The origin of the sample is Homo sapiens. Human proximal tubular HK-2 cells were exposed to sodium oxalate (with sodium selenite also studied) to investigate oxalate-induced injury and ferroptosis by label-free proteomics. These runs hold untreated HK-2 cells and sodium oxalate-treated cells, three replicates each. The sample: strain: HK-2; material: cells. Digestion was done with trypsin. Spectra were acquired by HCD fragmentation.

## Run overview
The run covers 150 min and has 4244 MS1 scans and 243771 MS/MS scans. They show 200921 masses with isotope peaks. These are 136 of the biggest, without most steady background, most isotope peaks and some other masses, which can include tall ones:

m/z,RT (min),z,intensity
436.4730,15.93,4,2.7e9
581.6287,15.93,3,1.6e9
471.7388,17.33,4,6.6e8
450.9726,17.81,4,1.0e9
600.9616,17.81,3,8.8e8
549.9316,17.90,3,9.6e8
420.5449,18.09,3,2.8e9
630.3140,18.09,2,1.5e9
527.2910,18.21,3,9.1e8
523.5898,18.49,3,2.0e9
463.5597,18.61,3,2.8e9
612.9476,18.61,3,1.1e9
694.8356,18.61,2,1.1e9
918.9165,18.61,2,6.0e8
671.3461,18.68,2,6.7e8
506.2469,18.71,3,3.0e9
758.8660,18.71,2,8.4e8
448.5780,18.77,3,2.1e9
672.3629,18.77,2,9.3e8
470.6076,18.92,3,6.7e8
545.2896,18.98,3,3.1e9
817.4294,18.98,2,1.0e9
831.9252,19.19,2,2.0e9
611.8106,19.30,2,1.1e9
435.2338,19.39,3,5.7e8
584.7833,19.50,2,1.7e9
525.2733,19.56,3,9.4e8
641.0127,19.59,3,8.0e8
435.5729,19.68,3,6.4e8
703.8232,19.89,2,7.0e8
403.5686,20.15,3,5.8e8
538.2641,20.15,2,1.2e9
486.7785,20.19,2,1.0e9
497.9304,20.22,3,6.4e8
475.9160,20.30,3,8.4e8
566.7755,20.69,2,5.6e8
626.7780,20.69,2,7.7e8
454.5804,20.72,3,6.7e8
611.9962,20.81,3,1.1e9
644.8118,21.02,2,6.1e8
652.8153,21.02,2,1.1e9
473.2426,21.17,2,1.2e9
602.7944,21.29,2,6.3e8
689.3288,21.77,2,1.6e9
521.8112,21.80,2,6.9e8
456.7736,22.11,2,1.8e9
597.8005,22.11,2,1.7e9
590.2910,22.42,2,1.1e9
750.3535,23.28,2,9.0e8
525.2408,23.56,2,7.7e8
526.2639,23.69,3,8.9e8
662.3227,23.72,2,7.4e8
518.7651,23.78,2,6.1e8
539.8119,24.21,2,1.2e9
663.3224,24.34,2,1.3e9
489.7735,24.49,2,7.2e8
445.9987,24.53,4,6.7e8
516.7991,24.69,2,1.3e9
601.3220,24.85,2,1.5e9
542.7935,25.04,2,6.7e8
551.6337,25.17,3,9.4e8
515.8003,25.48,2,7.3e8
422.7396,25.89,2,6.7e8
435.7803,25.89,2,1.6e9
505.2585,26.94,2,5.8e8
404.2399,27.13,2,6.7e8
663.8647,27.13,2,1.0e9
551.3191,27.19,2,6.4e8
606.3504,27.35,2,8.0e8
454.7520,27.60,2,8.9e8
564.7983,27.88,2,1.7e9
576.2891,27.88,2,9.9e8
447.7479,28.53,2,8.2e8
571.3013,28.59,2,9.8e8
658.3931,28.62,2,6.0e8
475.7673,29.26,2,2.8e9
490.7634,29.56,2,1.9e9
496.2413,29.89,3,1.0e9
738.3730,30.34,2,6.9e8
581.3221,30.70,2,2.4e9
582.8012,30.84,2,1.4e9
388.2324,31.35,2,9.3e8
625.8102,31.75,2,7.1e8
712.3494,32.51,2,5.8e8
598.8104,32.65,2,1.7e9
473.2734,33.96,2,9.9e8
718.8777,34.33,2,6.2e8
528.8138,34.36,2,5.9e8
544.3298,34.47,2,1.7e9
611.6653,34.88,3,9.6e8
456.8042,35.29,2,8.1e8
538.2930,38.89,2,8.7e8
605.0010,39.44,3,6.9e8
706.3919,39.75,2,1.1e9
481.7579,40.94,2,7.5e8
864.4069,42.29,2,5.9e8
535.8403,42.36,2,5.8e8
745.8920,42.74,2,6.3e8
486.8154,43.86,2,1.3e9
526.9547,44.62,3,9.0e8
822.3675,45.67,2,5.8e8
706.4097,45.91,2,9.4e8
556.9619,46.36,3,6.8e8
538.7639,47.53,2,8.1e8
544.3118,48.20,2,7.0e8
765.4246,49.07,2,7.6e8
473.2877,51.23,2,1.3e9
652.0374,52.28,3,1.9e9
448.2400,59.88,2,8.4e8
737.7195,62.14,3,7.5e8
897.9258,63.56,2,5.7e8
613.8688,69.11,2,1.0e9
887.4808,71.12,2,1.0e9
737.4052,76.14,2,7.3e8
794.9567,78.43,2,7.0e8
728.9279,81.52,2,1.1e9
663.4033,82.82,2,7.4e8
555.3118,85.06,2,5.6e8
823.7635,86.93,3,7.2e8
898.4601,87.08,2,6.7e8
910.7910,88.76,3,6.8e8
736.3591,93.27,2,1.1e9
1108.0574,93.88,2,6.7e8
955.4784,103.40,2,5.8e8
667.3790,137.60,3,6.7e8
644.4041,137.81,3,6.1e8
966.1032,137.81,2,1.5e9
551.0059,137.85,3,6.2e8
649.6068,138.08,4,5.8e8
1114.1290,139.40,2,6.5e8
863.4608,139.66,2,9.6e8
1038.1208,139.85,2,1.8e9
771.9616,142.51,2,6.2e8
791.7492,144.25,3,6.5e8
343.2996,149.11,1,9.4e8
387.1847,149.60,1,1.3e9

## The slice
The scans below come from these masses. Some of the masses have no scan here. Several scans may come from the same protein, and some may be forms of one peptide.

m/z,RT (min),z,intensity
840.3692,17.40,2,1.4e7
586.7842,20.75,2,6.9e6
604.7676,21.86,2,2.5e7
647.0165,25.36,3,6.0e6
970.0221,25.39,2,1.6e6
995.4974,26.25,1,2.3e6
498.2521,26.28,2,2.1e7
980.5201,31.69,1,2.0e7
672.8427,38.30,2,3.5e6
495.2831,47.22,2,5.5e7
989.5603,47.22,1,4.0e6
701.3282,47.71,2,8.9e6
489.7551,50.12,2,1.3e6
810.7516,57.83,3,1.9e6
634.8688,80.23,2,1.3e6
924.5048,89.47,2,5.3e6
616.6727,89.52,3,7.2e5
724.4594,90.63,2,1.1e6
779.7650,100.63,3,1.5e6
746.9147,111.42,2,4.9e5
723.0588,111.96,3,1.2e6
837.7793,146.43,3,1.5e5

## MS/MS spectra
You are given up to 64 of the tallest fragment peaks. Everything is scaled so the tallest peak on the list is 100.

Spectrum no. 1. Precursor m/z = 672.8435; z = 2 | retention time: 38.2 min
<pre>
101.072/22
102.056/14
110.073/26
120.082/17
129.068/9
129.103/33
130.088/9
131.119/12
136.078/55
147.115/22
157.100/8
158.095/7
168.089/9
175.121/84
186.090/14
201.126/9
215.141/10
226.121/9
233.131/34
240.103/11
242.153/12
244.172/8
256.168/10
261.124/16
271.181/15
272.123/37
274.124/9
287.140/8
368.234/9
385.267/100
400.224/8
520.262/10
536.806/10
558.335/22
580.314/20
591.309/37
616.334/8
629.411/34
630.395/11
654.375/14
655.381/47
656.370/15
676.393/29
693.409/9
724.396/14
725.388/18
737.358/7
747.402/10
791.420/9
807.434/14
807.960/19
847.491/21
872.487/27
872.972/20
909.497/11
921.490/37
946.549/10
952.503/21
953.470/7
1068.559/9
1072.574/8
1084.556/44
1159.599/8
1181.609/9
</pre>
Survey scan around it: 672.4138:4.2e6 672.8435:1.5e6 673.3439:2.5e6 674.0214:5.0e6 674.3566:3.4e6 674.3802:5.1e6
Peak annotations: 175.12 (y1 +R), 580.31 (y4 +YLE), 921.49 (y7 +NNL), 1084.56 (y8 +Y), 1181.61 (y9 +P), 591.31 (y9²⁺), 261.12 (b2 +YP), 158.10 (y1-NH3), 287.14 (y2-NH3), 400.22 (y3-NH3), 233.13 (a2), 102.06 (Imm-E), 136.08 (Imm-Y)
Potential peptides:
#1 YPYNNLYLER	99%

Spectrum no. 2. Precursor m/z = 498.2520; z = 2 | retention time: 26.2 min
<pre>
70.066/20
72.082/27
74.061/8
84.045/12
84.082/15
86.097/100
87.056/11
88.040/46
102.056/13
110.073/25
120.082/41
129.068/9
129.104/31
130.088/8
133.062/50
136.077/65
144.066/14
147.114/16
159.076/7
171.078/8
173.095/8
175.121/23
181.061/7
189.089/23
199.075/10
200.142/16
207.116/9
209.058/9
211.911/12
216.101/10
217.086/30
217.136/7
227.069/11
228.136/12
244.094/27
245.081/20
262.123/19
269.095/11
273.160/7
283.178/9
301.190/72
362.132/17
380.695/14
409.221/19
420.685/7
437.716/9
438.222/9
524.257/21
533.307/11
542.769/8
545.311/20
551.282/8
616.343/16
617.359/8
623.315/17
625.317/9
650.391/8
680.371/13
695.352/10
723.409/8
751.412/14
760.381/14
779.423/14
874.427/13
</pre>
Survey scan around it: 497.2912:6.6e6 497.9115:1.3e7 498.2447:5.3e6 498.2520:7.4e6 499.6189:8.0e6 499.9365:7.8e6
Peak annotations: 147.11 (y1 +K), 301.19 (y3 +PG), 545.31 (y5 +PF), 273.16 (y5²⁺), 616.34 (y6 +A), 779.42 (y7 +Y), 217.09 (b2 +DT), 129.10 (y1-H2O), 130.09 (y1-NH3), 283.18 (y3-H2O), 199.08 (b2-H2O), 362.13 (b3-H2O), 88.04 (a1), 189.09 (a2), 70.07 (Imm-P), 74.06 (Imm-T), 84.08 (Imm-K-NH3), 120.08 (Imm-F), 136.08 (Imm-Y)
Potential peptides:
#1 DTYAPFPGK	99%

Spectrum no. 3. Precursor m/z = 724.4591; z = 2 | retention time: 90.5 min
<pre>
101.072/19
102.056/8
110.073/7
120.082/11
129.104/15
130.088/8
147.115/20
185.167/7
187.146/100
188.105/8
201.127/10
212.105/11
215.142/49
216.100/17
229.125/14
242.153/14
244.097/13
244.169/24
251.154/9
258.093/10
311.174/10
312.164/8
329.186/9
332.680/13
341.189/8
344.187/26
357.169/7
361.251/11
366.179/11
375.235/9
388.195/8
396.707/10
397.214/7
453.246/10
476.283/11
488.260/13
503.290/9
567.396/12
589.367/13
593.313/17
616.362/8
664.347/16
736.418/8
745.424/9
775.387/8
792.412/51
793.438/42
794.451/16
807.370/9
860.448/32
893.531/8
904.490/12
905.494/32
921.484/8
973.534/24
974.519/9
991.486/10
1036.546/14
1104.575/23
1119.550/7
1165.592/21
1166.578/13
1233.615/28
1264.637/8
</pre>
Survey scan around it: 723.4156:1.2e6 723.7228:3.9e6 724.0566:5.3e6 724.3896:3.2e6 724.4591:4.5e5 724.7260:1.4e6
Peak annotations: 147.12 (y1 +K), 567.40 (y5), 242.15 (b2 +LQ), 329.19 (b3 +S), 129.10 (y1-H2O), 130.09 (y1-NH3), 311.17 (b3-H2O), 101.07 (Imm-Q)
Potential peptides:
#1 LQSLLTPQPPLLK	70%
#2 another sequence or form	30%

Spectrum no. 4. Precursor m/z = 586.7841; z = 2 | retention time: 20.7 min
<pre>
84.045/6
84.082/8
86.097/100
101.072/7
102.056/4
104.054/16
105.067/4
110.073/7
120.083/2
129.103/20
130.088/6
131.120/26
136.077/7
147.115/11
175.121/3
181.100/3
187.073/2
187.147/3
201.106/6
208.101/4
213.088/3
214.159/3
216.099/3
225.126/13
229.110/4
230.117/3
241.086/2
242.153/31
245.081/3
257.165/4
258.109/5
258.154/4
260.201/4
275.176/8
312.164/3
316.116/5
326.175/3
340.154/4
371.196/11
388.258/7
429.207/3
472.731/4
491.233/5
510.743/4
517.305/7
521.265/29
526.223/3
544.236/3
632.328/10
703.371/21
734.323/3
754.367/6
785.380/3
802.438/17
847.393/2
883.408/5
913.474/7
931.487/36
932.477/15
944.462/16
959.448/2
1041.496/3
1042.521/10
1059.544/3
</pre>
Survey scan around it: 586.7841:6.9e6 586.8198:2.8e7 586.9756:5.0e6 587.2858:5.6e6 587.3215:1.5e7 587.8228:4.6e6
Peak annotations: 147.12 (y1 +K), 491.23 (y4 +PSC(cam)), 734.32 (y6 +DQ), 847.39 (y7 +L), 944.46 (y8 +P), 472.73 (y8²⁺), 1041.50 (y9 +P), 521.27 (y9²⁺), 129.10 (y1-H2O), 130.09 (y1-NH3), 201.11 (a2), 326.18 (int(PLD)), 84.05 (Imm-Q-NH3), 84.08 (Imm-K-NH3), 86.10 (Imm-L/I), 101.07 (Imm-Q), 104.05 (Imm-M)
Potential peptides:
#1 MPPLDQPSC(cam)K	99%

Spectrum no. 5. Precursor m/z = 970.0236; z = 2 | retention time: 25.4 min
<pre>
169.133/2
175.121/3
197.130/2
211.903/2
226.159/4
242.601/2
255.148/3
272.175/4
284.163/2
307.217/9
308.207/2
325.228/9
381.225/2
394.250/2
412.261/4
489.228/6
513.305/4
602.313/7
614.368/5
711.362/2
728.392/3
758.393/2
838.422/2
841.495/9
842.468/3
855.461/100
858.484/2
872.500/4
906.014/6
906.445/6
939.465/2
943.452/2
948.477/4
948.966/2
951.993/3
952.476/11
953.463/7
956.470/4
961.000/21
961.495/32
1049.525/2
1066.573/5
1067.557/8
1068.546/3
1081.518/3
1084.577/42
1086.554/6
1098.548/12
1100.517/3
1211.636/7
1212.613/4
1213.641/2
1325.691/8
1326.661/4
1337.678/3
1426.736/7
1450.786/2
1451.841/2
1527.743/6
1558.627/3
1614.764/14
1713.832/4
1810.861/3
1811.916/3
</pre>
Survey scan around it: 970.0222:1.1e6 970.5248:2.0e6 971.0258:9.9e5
Peak annotations: 175.12 (y1 +R), 272.18 (y2 +P), 489.23 (y4 +GC(cam)), 602.31 (y5 +L), 758.39 (y7 +GV), 855.46 (y8 +P), 1098.55 (y10 +QD), 1211.64 (y11 +L), 1325.69 (y12 +N), 1426.74 (y13 +T), 1527.74 (y14 +T), 1614.76 (y15 +S), 1713.83 (y16 +V), 226.16 (b2 +KP), 325.23 (b3 +V), 412.26 (b4 +S), 513.31 (b5 +T), 614.37 (b6 +T), 728.39 (b7 +N), 841.50 (b8 +L), 1084.58 (b10 +QD), 1450.79 (b14), 255.15 (y2-NH3), 838.42 (y8-NH3), 952.48 (y9-H2O), 953.46 (y9-NH3), 1081.52 (y10-NH3), 307.22 (b3-H2O), 394.25 (b4-H2O), 711.36 (b7-NH3), 1066.57 (b10-H2O), 1067.56 (b10-NH3), 961.00 (precursor-H2O²⁺), 961.50 (precursor-NH3²⁺), 197.13 (int(PV)), 284.16 (int(PVS))
Potential peptides:
#1 KPVSTTNLQDPGVLGC(cam)PR	99%

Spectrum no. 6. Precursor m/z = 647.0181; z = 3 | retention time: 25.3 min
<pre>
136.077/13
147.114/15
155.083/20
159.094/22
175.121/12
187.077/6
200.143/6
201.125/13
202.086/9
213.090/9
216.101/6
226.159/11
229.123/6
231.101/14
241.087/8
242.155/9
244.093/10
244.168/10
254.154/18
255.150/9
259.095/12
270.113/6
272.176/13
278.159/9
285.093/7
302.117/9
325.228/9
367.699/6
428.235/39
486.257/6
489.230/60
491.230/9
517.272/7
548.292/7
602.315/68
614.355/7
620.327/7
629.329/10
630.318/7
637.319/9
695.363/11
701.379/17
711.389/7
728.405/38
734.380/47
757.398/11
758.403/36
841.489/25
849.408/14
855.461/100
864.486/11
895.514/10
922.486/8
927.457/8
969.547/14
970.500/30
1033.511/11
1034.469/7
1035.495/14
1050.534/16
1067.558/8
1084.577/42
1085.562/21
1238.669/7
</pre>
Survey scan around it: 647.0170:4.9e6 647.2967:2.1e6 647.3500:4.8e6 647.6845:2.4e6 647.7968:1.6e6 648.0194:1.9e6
The same neutral mass as scan 5, at another charge and at about the same time. Shared peaks include that scan's b8, b10, y1, y2, y4, y5, y7 and y8.
Peak annotations: 175.12 (y1 +R), 272.18 (y2 +P), 489.23 (y4 +GC(cam)), 602.32 (y5 +L), 701.38 (y6 +V), 758.40 (y7 +G), 855.46 (y8 +P), 428.24 (y8²⁺), 970.50 (y9 +D), 226.16 (b2 +KP), 325.23 (b3 +V), 614.36 (b6 +STT), 728.41 (b7 +N), 841.49 (b8 +L), 969.55 (b9 +Q), 1084.58 (b10 +D), 1238.67 (b12 +PG), 255.15 (y2-NH3), 1067.56 (b10-NH3), 155.08 (int(PG)), 213.09 (int(DP)), 216.10 (int(TN)), 242.16 (int(LQ)), 254.15 (int(PGV)), 270.11 (int(DPG))
Potential peptides:
#1 KPVSTTNLQDPGVLGC(cam)PR	99%

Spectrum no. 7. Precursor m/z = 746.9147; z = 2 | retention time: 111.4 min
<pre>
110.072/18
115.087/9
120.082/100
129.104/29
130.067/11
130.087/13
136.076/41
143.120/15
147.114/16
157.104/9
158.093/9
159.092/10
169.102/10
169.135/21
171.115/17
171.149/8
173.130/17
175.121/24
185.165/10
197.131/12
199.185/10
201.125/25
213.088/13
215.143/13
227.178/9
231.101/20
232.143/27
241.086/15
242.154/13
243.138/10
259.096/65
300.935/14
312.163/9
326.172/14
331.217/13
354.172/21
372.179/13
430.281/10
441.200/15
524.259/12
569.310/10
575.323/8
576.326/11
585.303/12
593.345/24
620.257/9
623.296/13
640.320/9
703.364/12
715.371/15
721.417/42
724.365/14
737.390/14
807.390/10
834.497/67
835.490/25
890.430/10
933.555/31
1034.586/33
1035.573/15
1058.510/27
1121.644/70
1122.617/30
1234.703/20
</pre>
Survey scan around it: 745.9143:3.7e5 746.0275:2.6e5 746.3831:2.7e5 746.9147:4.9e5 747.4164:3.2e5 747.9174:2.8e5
Peak annotations: 175.12 (y1 +R), 232.14 (y2 +G), 331.22 (y3 +V), 430.28 (y4 +V), 593.35 (y5 +Y), 721.42 (y6 +Q), 834.50 (y7 +L), 933.56 (y8 +V), 1034.59 (y9 +T), 1121.64 (y10 +S), 1234.70 (y11 +I), 259.10 (b2 +EE), 372.18 (b3 +I), 158.09 (y1-NH3), 576.33 (y5-NH3), 241.09 (b2-H2O), 354.17 (b3-H2O), 441.20 (b4-H2O), 231.10 (a2), 136.08 (Imm-Y)
Potential peptides:
#1 EEISTVLQYVVGR	99%

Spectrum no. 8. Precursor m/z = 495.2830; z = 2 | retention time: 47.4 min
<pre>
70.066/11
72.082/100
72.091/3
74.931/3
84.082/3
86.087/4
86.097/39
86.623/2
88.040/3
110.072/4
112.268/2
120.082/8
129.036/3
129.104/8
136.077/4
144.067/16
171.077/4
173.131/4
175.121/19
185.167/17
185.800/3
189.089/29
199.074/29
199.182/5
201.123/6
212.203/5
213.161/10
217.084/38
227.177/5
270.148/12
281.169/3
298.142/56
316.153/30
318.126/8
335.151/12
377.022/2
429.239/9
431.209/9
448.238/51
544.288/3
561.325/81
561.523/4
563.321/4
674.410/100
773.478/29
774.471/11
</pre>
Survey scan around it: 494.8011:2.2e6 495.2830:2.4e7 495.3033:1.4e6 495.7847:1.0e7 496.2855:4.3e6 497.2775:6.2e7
Peak annotations: 175.12 (y1 +R), 335.15 (y2 +C(cam)), 448.24 (y3 +L), 561.33 (y4 +I), 281.17 (y4²⁺), 674.41 (y5 +L), 773.48 (y6 +V), 217.08 (b2 +DT), 316.15 (b3 +V), 429.24 (b4 +L), 318.13 (y2-NH3), 431.21 (y3-NH3), 199.07 (b2-H2O), 298.14 (b3-H2O), 88.04 (a1), 189.09 (a2), 173.13 (int(TV-CO)), 185.17 (int(VL-CO)), 199.18 (int(LI-CO)), 201.12 (int(TV)), 213.16 (int(VL)), 227.18 (int(LI)), 72.08 (Imm-V), 86.10 (Imm-L/I)
Potential peptides:
#1 DTVLILC(cam)R	99%

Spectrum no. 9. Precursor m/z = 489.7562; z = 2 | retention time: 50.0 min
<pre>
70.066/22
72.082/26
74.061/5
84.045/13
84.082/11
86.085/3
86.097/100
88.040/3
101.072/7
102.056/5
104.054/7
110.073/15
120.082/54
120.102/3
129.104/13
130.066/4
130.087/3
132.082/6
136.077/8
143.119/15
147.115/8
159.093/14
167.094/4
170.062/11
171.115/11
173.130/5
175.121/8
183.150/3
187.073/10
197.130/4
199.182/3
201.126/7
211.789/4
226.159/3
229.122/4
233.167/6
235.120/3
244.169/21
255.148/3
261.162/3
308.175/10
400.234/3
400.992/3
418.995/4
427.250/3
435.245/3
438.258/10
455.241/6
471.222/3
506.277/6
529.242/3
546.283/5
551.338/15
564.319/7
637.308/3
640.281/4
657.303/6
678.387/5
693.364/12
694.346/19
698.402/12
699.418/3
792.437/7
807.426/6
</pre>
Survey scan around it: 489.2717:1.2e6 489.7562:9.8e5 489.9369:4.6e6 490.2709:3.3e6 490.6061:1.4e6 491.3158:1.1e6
Peak annotations: 175.12 (y1 +R), 564.32 (y4 +EFL), 693.36 (y5 +E), 792.44 (y6 +V), 187.07 (b2 +DA), 88.04 (a1), 72.08 (Imm-V), 84.05 (Imm-E-H2O), 86.10 (Imm-L/I), 102.06 (Imm-E), 120.08 (Imm-F)
Potential peptides:
#1 DAVEEFLR	50%
#2 another sequence or form	50%

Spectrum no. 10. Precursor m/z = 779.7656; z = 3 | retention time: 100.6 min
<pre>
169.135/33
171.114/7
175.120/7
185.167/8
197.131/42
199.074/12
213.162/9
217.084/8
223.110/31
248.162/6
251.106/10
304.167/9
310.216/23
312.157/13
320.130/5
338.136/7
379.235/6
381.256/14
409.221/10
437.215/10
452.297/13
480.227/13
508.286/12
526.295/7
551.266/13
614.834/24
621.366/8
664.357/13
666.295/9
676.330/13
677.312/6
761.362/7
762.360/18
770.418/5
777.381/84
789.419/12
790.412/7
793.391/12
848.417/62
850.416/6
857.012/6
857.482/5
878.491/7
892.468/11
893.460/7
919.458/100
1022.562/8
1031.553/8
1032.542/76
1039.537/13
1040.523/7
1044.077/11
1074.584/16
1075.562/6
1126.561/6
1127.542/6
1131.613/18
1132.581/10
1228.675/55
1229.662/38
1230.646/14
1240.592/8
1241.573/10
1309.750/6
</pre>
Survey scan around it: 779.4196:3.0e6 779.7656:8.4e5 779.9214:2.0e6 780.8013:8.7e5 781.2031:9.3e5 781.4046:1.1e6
Peak annotations: no assignments
Potential peptides: none found

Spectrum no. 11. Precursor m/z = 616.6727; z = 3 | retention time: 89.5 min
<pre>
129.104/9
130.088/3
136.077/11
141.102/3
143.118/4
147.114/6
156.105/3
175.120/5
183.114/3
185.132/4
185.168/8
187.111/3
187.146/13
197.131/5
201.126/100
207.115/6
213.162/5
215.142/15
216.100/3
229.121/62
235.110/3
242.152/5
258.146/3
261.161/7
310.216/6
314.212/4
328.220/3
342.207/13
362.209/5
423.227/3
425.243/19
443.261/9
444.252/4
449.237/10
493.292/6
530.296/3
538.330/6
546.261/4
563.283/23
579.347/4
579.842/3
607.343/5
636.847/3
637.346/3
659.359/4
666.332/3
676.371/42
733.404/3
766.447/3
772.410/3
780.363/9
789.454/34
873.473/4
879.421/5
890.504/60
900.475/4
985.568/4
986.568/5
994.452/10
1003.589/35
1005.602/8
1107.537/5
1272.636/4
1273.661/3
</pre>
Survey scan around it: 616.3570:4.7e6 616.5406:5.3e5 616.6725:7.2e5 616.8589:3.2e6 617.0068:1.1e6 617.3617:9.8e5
Peak annotations: 147.11 (y1 +K), 423.23 (y3 +FE), 780.36 (y6 +NNE), 879.42 (y7 +V), 994.45 (y8 +D), 1107.54 (y9 +I), 213.16 (b2 +VL), 314.21 (b3 +T), 129.10 (y1-H2O), 130.09 (y1-NH3), 258.15 (y2-H2O), 185.17 (a2)
Potential peptides:
#1 VLTLVSQIDVNNEFEK	90%

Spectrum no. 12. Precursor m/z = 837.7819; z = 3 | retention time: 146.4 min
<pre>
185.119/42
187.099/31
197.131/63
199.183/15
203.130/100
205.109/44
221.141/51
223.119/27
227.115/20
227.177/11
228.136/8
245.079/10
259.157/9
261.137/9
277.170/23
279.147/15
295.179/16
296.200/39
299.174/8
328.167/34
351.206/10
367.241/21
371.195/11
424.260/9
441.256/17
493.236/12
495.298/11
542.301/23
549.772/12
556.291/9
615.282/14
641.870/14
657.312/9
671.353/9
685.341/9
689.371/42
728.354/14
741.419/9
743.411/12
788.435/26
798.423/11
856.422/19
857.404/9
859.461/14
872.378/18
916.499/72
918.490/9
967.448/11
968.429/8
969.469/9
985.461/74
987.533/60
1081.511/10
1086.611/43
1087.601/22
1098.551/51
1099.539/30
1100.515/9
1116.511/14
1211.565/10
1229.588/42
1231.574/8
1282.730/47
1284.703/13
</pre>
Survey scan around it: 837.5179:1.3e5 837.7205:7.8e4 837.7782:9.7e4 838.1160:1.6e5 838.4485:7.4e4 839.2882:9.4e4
Peak annotations: 227.12 (y2 +AH), 328.17 (y3 +T), 441.26 (y4 +L), 542.30 (y5 +T), 689.37 (y6 +F), 788.44 (y7 +V), 859.46 (y8 +A), 916.50 (y9 +G), 987.53 (y10 +A), 1086.61 (y11 +V), 1282.73 (y13 +PV), 641.87 (y13²⁺), 227.18 (b2 +IL), 657.31 (b6), 728.35 (b7 +A), 856.42 (b8 +Q), 985.46 (b9 +E), 1098.55 (b10 +L), 1229.59 (b11 +M), 671.35 (y6-H2O), 967.45 (b9-H2O), 968.43 (b9-NH3), 1081.51 (b10-NH3), 1211.57 (b11-H2O), 199.18 (a2), 197.13 (int(PV)), 228.14 (int(VAG)), 245.08 (int(DE)), 296.20 (int(PVV)), 299.17 (int(VAGA)), 371.20 (int(QEL)), 424.26 (int(PVVAG)), 495.30 (int(PVVAGA))
Potential peptides:
#1 ILDDEAAQELMPVVAGAVFTLTAH	90%

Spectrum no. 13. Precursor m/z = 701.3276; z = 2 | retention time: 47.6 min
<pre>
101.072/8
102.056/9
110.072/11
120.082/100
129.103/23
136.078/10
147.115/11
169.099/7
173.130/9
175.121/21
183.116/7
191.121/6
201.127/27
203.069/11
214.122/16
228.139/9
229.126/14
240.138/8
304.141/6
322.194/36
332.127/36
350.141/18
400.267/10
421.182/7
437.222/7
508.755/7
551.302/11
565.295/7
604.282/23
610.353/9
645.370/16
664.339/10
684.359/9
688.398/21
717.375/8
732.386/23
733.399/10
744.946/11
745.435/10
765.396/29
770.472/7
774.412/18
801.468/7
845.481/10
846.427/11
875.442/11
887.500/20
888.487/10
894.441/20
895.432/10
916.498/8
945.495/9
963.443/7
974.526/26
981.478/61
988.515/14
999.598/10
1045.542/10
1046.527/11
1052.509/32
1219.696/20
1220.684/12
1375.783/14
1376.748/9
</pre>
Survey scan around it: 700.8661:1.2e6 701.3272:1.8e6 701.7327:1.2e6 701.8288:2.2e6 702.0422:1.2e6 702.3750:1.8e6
Peak annotations: 175.12 (y1 +R), 322.19 (y2 +F), 437.22 (y3 +D), 664.34 (y5 +NL), 765.40 (y6 +T), 894.44 (y7 +E), 981.48 (y8 +S), 1052.51 (y9 +A), 203.07 (b2 +DS), 350.14 (b3 +F), 421.18 (b4 +A), 332.13 (b3-H2O), 102.06 (Imm-E), 120.08 (Imm-F)
Potential peptides:
#1 DSFASETNLDFR	99%

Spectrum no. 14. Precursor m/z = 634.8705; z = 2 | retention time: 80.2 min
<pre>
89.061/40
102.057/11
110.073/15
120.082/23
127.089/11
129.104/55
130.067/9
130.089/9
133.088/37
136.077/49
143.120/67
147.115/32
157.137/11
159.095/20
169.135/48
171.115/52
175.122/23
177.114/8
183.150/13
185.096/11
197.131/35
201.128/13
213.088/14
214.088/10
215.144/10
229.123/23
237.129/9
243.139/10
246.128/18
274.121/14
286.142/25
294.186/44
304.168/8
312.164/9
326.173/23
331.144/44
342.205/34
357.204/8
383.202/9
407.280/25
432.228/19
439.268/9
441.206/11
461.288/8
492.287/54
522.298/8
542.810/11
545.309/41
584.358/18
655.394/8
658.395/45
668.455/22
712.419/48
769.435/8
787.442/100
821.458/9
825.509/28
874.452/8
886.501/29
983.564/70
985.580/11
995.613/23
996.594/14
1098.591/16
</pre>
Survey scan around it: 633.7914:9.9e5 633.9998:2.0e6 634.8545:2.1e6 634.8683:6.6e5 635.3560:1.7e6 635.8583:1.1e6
Peak annotations: 175.12 (y1 +R), 584.36 (y5), 655.39 (y6 +A), 712.42 (y7 +G), 825.51 (y8 +L), 995.61 (y10 +GL), 274.12 (b2 +SW), 331.14 (b3 +G), 461.29 (y9-NH3²⁺), 246.13 (a2), 159.10 (Imm-W)
Potential peptides:
#1 SWGLLGAPIQAR	99%

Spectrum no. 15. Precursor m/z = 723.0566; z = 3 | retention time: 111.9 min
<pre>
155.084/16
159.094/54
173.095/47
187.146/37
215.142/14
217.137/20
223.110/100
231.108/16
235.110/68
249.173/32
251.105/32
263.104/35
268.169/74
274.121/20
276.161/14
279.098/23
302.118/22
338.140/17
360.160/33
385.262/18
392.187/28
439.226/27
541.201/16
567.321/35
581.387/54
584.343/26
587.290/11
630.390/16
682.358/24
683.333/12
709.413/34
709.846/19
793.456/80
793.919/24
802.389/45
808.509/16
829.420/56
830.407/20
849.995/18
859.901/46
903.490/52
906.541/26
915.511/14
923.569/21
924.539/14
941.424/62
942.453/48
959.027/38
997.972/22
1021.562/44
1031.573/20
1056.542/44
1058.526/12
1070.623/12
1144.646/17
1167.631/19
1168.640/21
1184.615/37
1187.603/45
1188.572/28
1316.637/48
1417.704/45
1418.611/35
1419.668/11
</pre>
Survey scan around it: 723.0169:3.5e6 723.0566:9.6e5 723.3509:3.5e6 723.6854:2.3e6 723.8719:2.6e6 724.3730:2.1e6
Peak annotations: 903.49 (y9), 1031.57 (y10 +K), 1144.65 (y11 +L), 793.46 (y15²⁺), 850.00 (y16²⁺ +I), 915.51 (y17²⁺ +M), 959.03 (y18²⁺ +S), 251.11 (b2 +SY), 338.14 (b3 +S), 223.11 (a2)
Potential peptides:
#1 SYSMIVN(deam)NLLKPISVEGSSK	35%
#2 SYSMIVNN(deam)LLKPISVEGSSK	35%
#3 another sequence or form	30%
Same sequence; the site is what is uncertain.

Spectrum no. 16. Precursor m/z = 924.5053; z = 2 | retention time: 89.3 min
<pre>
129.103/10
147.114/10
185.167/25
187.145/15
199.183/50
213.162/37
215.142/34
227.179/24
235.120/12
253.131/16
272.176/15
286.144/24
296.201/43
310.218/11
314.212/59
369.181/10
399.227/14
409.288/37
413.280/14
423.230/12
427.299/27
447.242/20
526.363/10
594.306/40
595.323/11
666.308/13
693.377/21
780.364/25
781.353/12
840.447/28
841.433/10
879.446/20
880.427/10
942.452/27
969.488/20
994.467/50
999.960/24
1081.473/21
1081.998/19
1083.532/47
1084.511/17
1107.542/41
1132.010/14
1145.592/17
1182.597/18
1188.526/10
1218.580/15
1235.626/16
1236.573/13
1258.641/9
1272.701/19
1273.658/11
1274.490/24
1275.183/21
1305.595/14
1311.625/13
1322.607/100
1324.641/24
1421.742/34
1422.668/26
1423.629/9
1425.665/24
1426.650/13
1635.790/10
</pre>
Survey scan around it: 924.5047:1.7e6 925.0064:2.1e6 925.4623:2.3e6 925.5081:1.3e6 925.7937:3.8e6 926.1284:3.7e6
Same neutral mass as scan 11, at another charge and at about the same time. Recurring here: that scan's b2, b3, y1, y3, y6, y8 and y9.
Peak annotations: 147.11 (y1 +K), 423.23 (y3 +FE), 666.31 (y5 +NE), 780.36 (y6 +N), 879.45 (y7 +V), 994.47 (y8 +D), 1107.54 (y9 +I), 1235.63 (y10 +Q), 1322.61 (y11 +S), 1635.79 (y14 +TLV), 213.16 (b2 +VL), 314.21 (b3 +T), 427.30 (b4 +L), 526.36 (b5 +V), 129.10 (y1-H2O), 1218.58 (y10-NH3), 1305.60 (y11-NH3), 296.20 (b3-H2O), 409.29 (b4-H2O), 185.17 (a2)
Potential peptides:
#1 VLTLVSQIDVNNEFEK	99%

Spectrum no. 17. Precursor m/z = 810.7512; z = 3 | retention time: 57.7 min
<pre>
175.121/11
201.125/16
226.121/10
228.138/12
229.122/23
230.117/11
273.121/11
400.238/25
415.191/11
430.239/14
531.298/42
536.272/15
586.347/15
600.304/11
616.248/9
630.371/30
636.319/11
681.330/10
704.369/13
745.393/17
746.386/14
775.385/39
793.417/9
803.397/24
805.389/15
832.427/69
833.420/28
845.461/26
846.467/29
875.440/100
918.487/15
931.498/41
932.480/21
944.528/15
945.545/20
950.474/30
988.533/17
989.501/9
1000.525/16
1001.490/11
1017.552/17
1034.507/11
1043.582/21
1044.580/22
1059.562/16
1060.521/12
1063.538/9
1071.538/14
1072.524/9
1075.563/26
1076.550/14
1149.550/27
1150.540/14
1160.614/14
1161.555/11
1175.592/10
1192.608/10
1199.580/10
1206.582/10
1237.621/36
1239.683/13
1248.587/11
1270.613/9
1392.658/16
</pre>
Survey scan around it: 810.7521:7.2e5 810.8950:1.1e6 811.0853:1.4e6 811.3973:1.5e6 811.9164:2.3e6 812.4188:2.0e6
Peak annotations: 175.12 (y1 +R), 531.30 (y5), 630.37 (y6 +V), 745.39 (y7 +D), 832.43 (y8 +S), 931.50 (y9 +V), 1059.56 (y10 +Q), 1160.61 (y11 +T), 775.39 (b6), 1071.54 (b9 +PQA), 536.27 (b9²⁺), 1199.58 (b10 +Q), 600.30 (b10²⁺), 950.47 (b17²⁺), 1034.51 (b19²⁺ +PA), 1076.55 (b20-NH3²⁺)
Potential peptides:
#1 FTFHLEPQAQATQVSDVPATSR	99%

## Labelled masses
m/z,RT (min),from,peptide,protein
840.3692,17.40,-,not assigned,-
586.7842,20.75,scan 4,MPPLDQPSC(cam)K,SH3GL1
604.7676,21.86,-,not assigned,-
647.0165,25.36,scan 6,KPVSTTNLQDPGVLGC(cam)PR,NUP205
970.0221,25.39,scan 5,KPVSTTNLQDPGVLGC(cam)PR,NUP205
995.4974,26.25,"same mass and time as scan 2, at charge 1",DTYAPFPGK,NUP205
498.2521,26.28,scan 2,DTYAPFPGK,NUP205
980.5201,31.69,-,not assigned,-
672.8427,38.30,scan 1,YPYNNLYLER,NDUFB8
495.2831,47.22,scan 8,DTVLILC(cam)R,CACYBP
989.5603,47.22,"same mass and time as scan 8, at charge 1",DTVLILC(cam)R,CACYBP
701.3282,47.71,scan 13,DSFASETNLDFR,NUP205
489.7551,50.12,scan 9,DAVEEFLR (uncertain),"GLYR1, if the peptide is right"
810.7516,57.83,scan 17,FTFHLEPQAQATQVSDVPATSR,CCDC22
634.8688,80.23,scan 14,SWGLLGAPIQAR,CCDC22
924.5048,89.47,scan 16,VLTLVSQIDVNNEFEK,NUP205
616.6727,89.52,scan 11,VLTLVSQIDVNNEFEK,NUP205
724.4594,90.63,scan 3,LQSLLTPQPPLLK (uncertain),"NUP205, if the peptide is right"
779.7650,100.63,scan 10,not assigned,-
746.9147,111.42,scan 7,EEISTVLQYVVGR,NUP205
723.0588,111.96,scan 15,SYSMIVN(deam)NLLKPISVEGSSK (only a guess),"CACYBP, if the peptide is right"
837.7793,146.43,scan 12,ILDDEAAQELMPVVAGAVFTLTAH,NUP205

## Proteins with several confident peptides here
- Scans 2, 5, 6, 7, 11, 12, 13 and 16: 6 peptides of Nuclear pore complex protein Nup205 (NUP205, Q92621). These scans cover residues 186-201, 831-839, 1013-1030, 1257-1269, 1322-1345 and 1938-1949 of its 2012 residues. Scan 3 may belong here too.
- Scans 14 and 17: 2 peptides of Coiled-coil domain-containing protein 22 (CCDC22, O60826). These scans cover residues 259-270 and 299-320 of its 627 residues.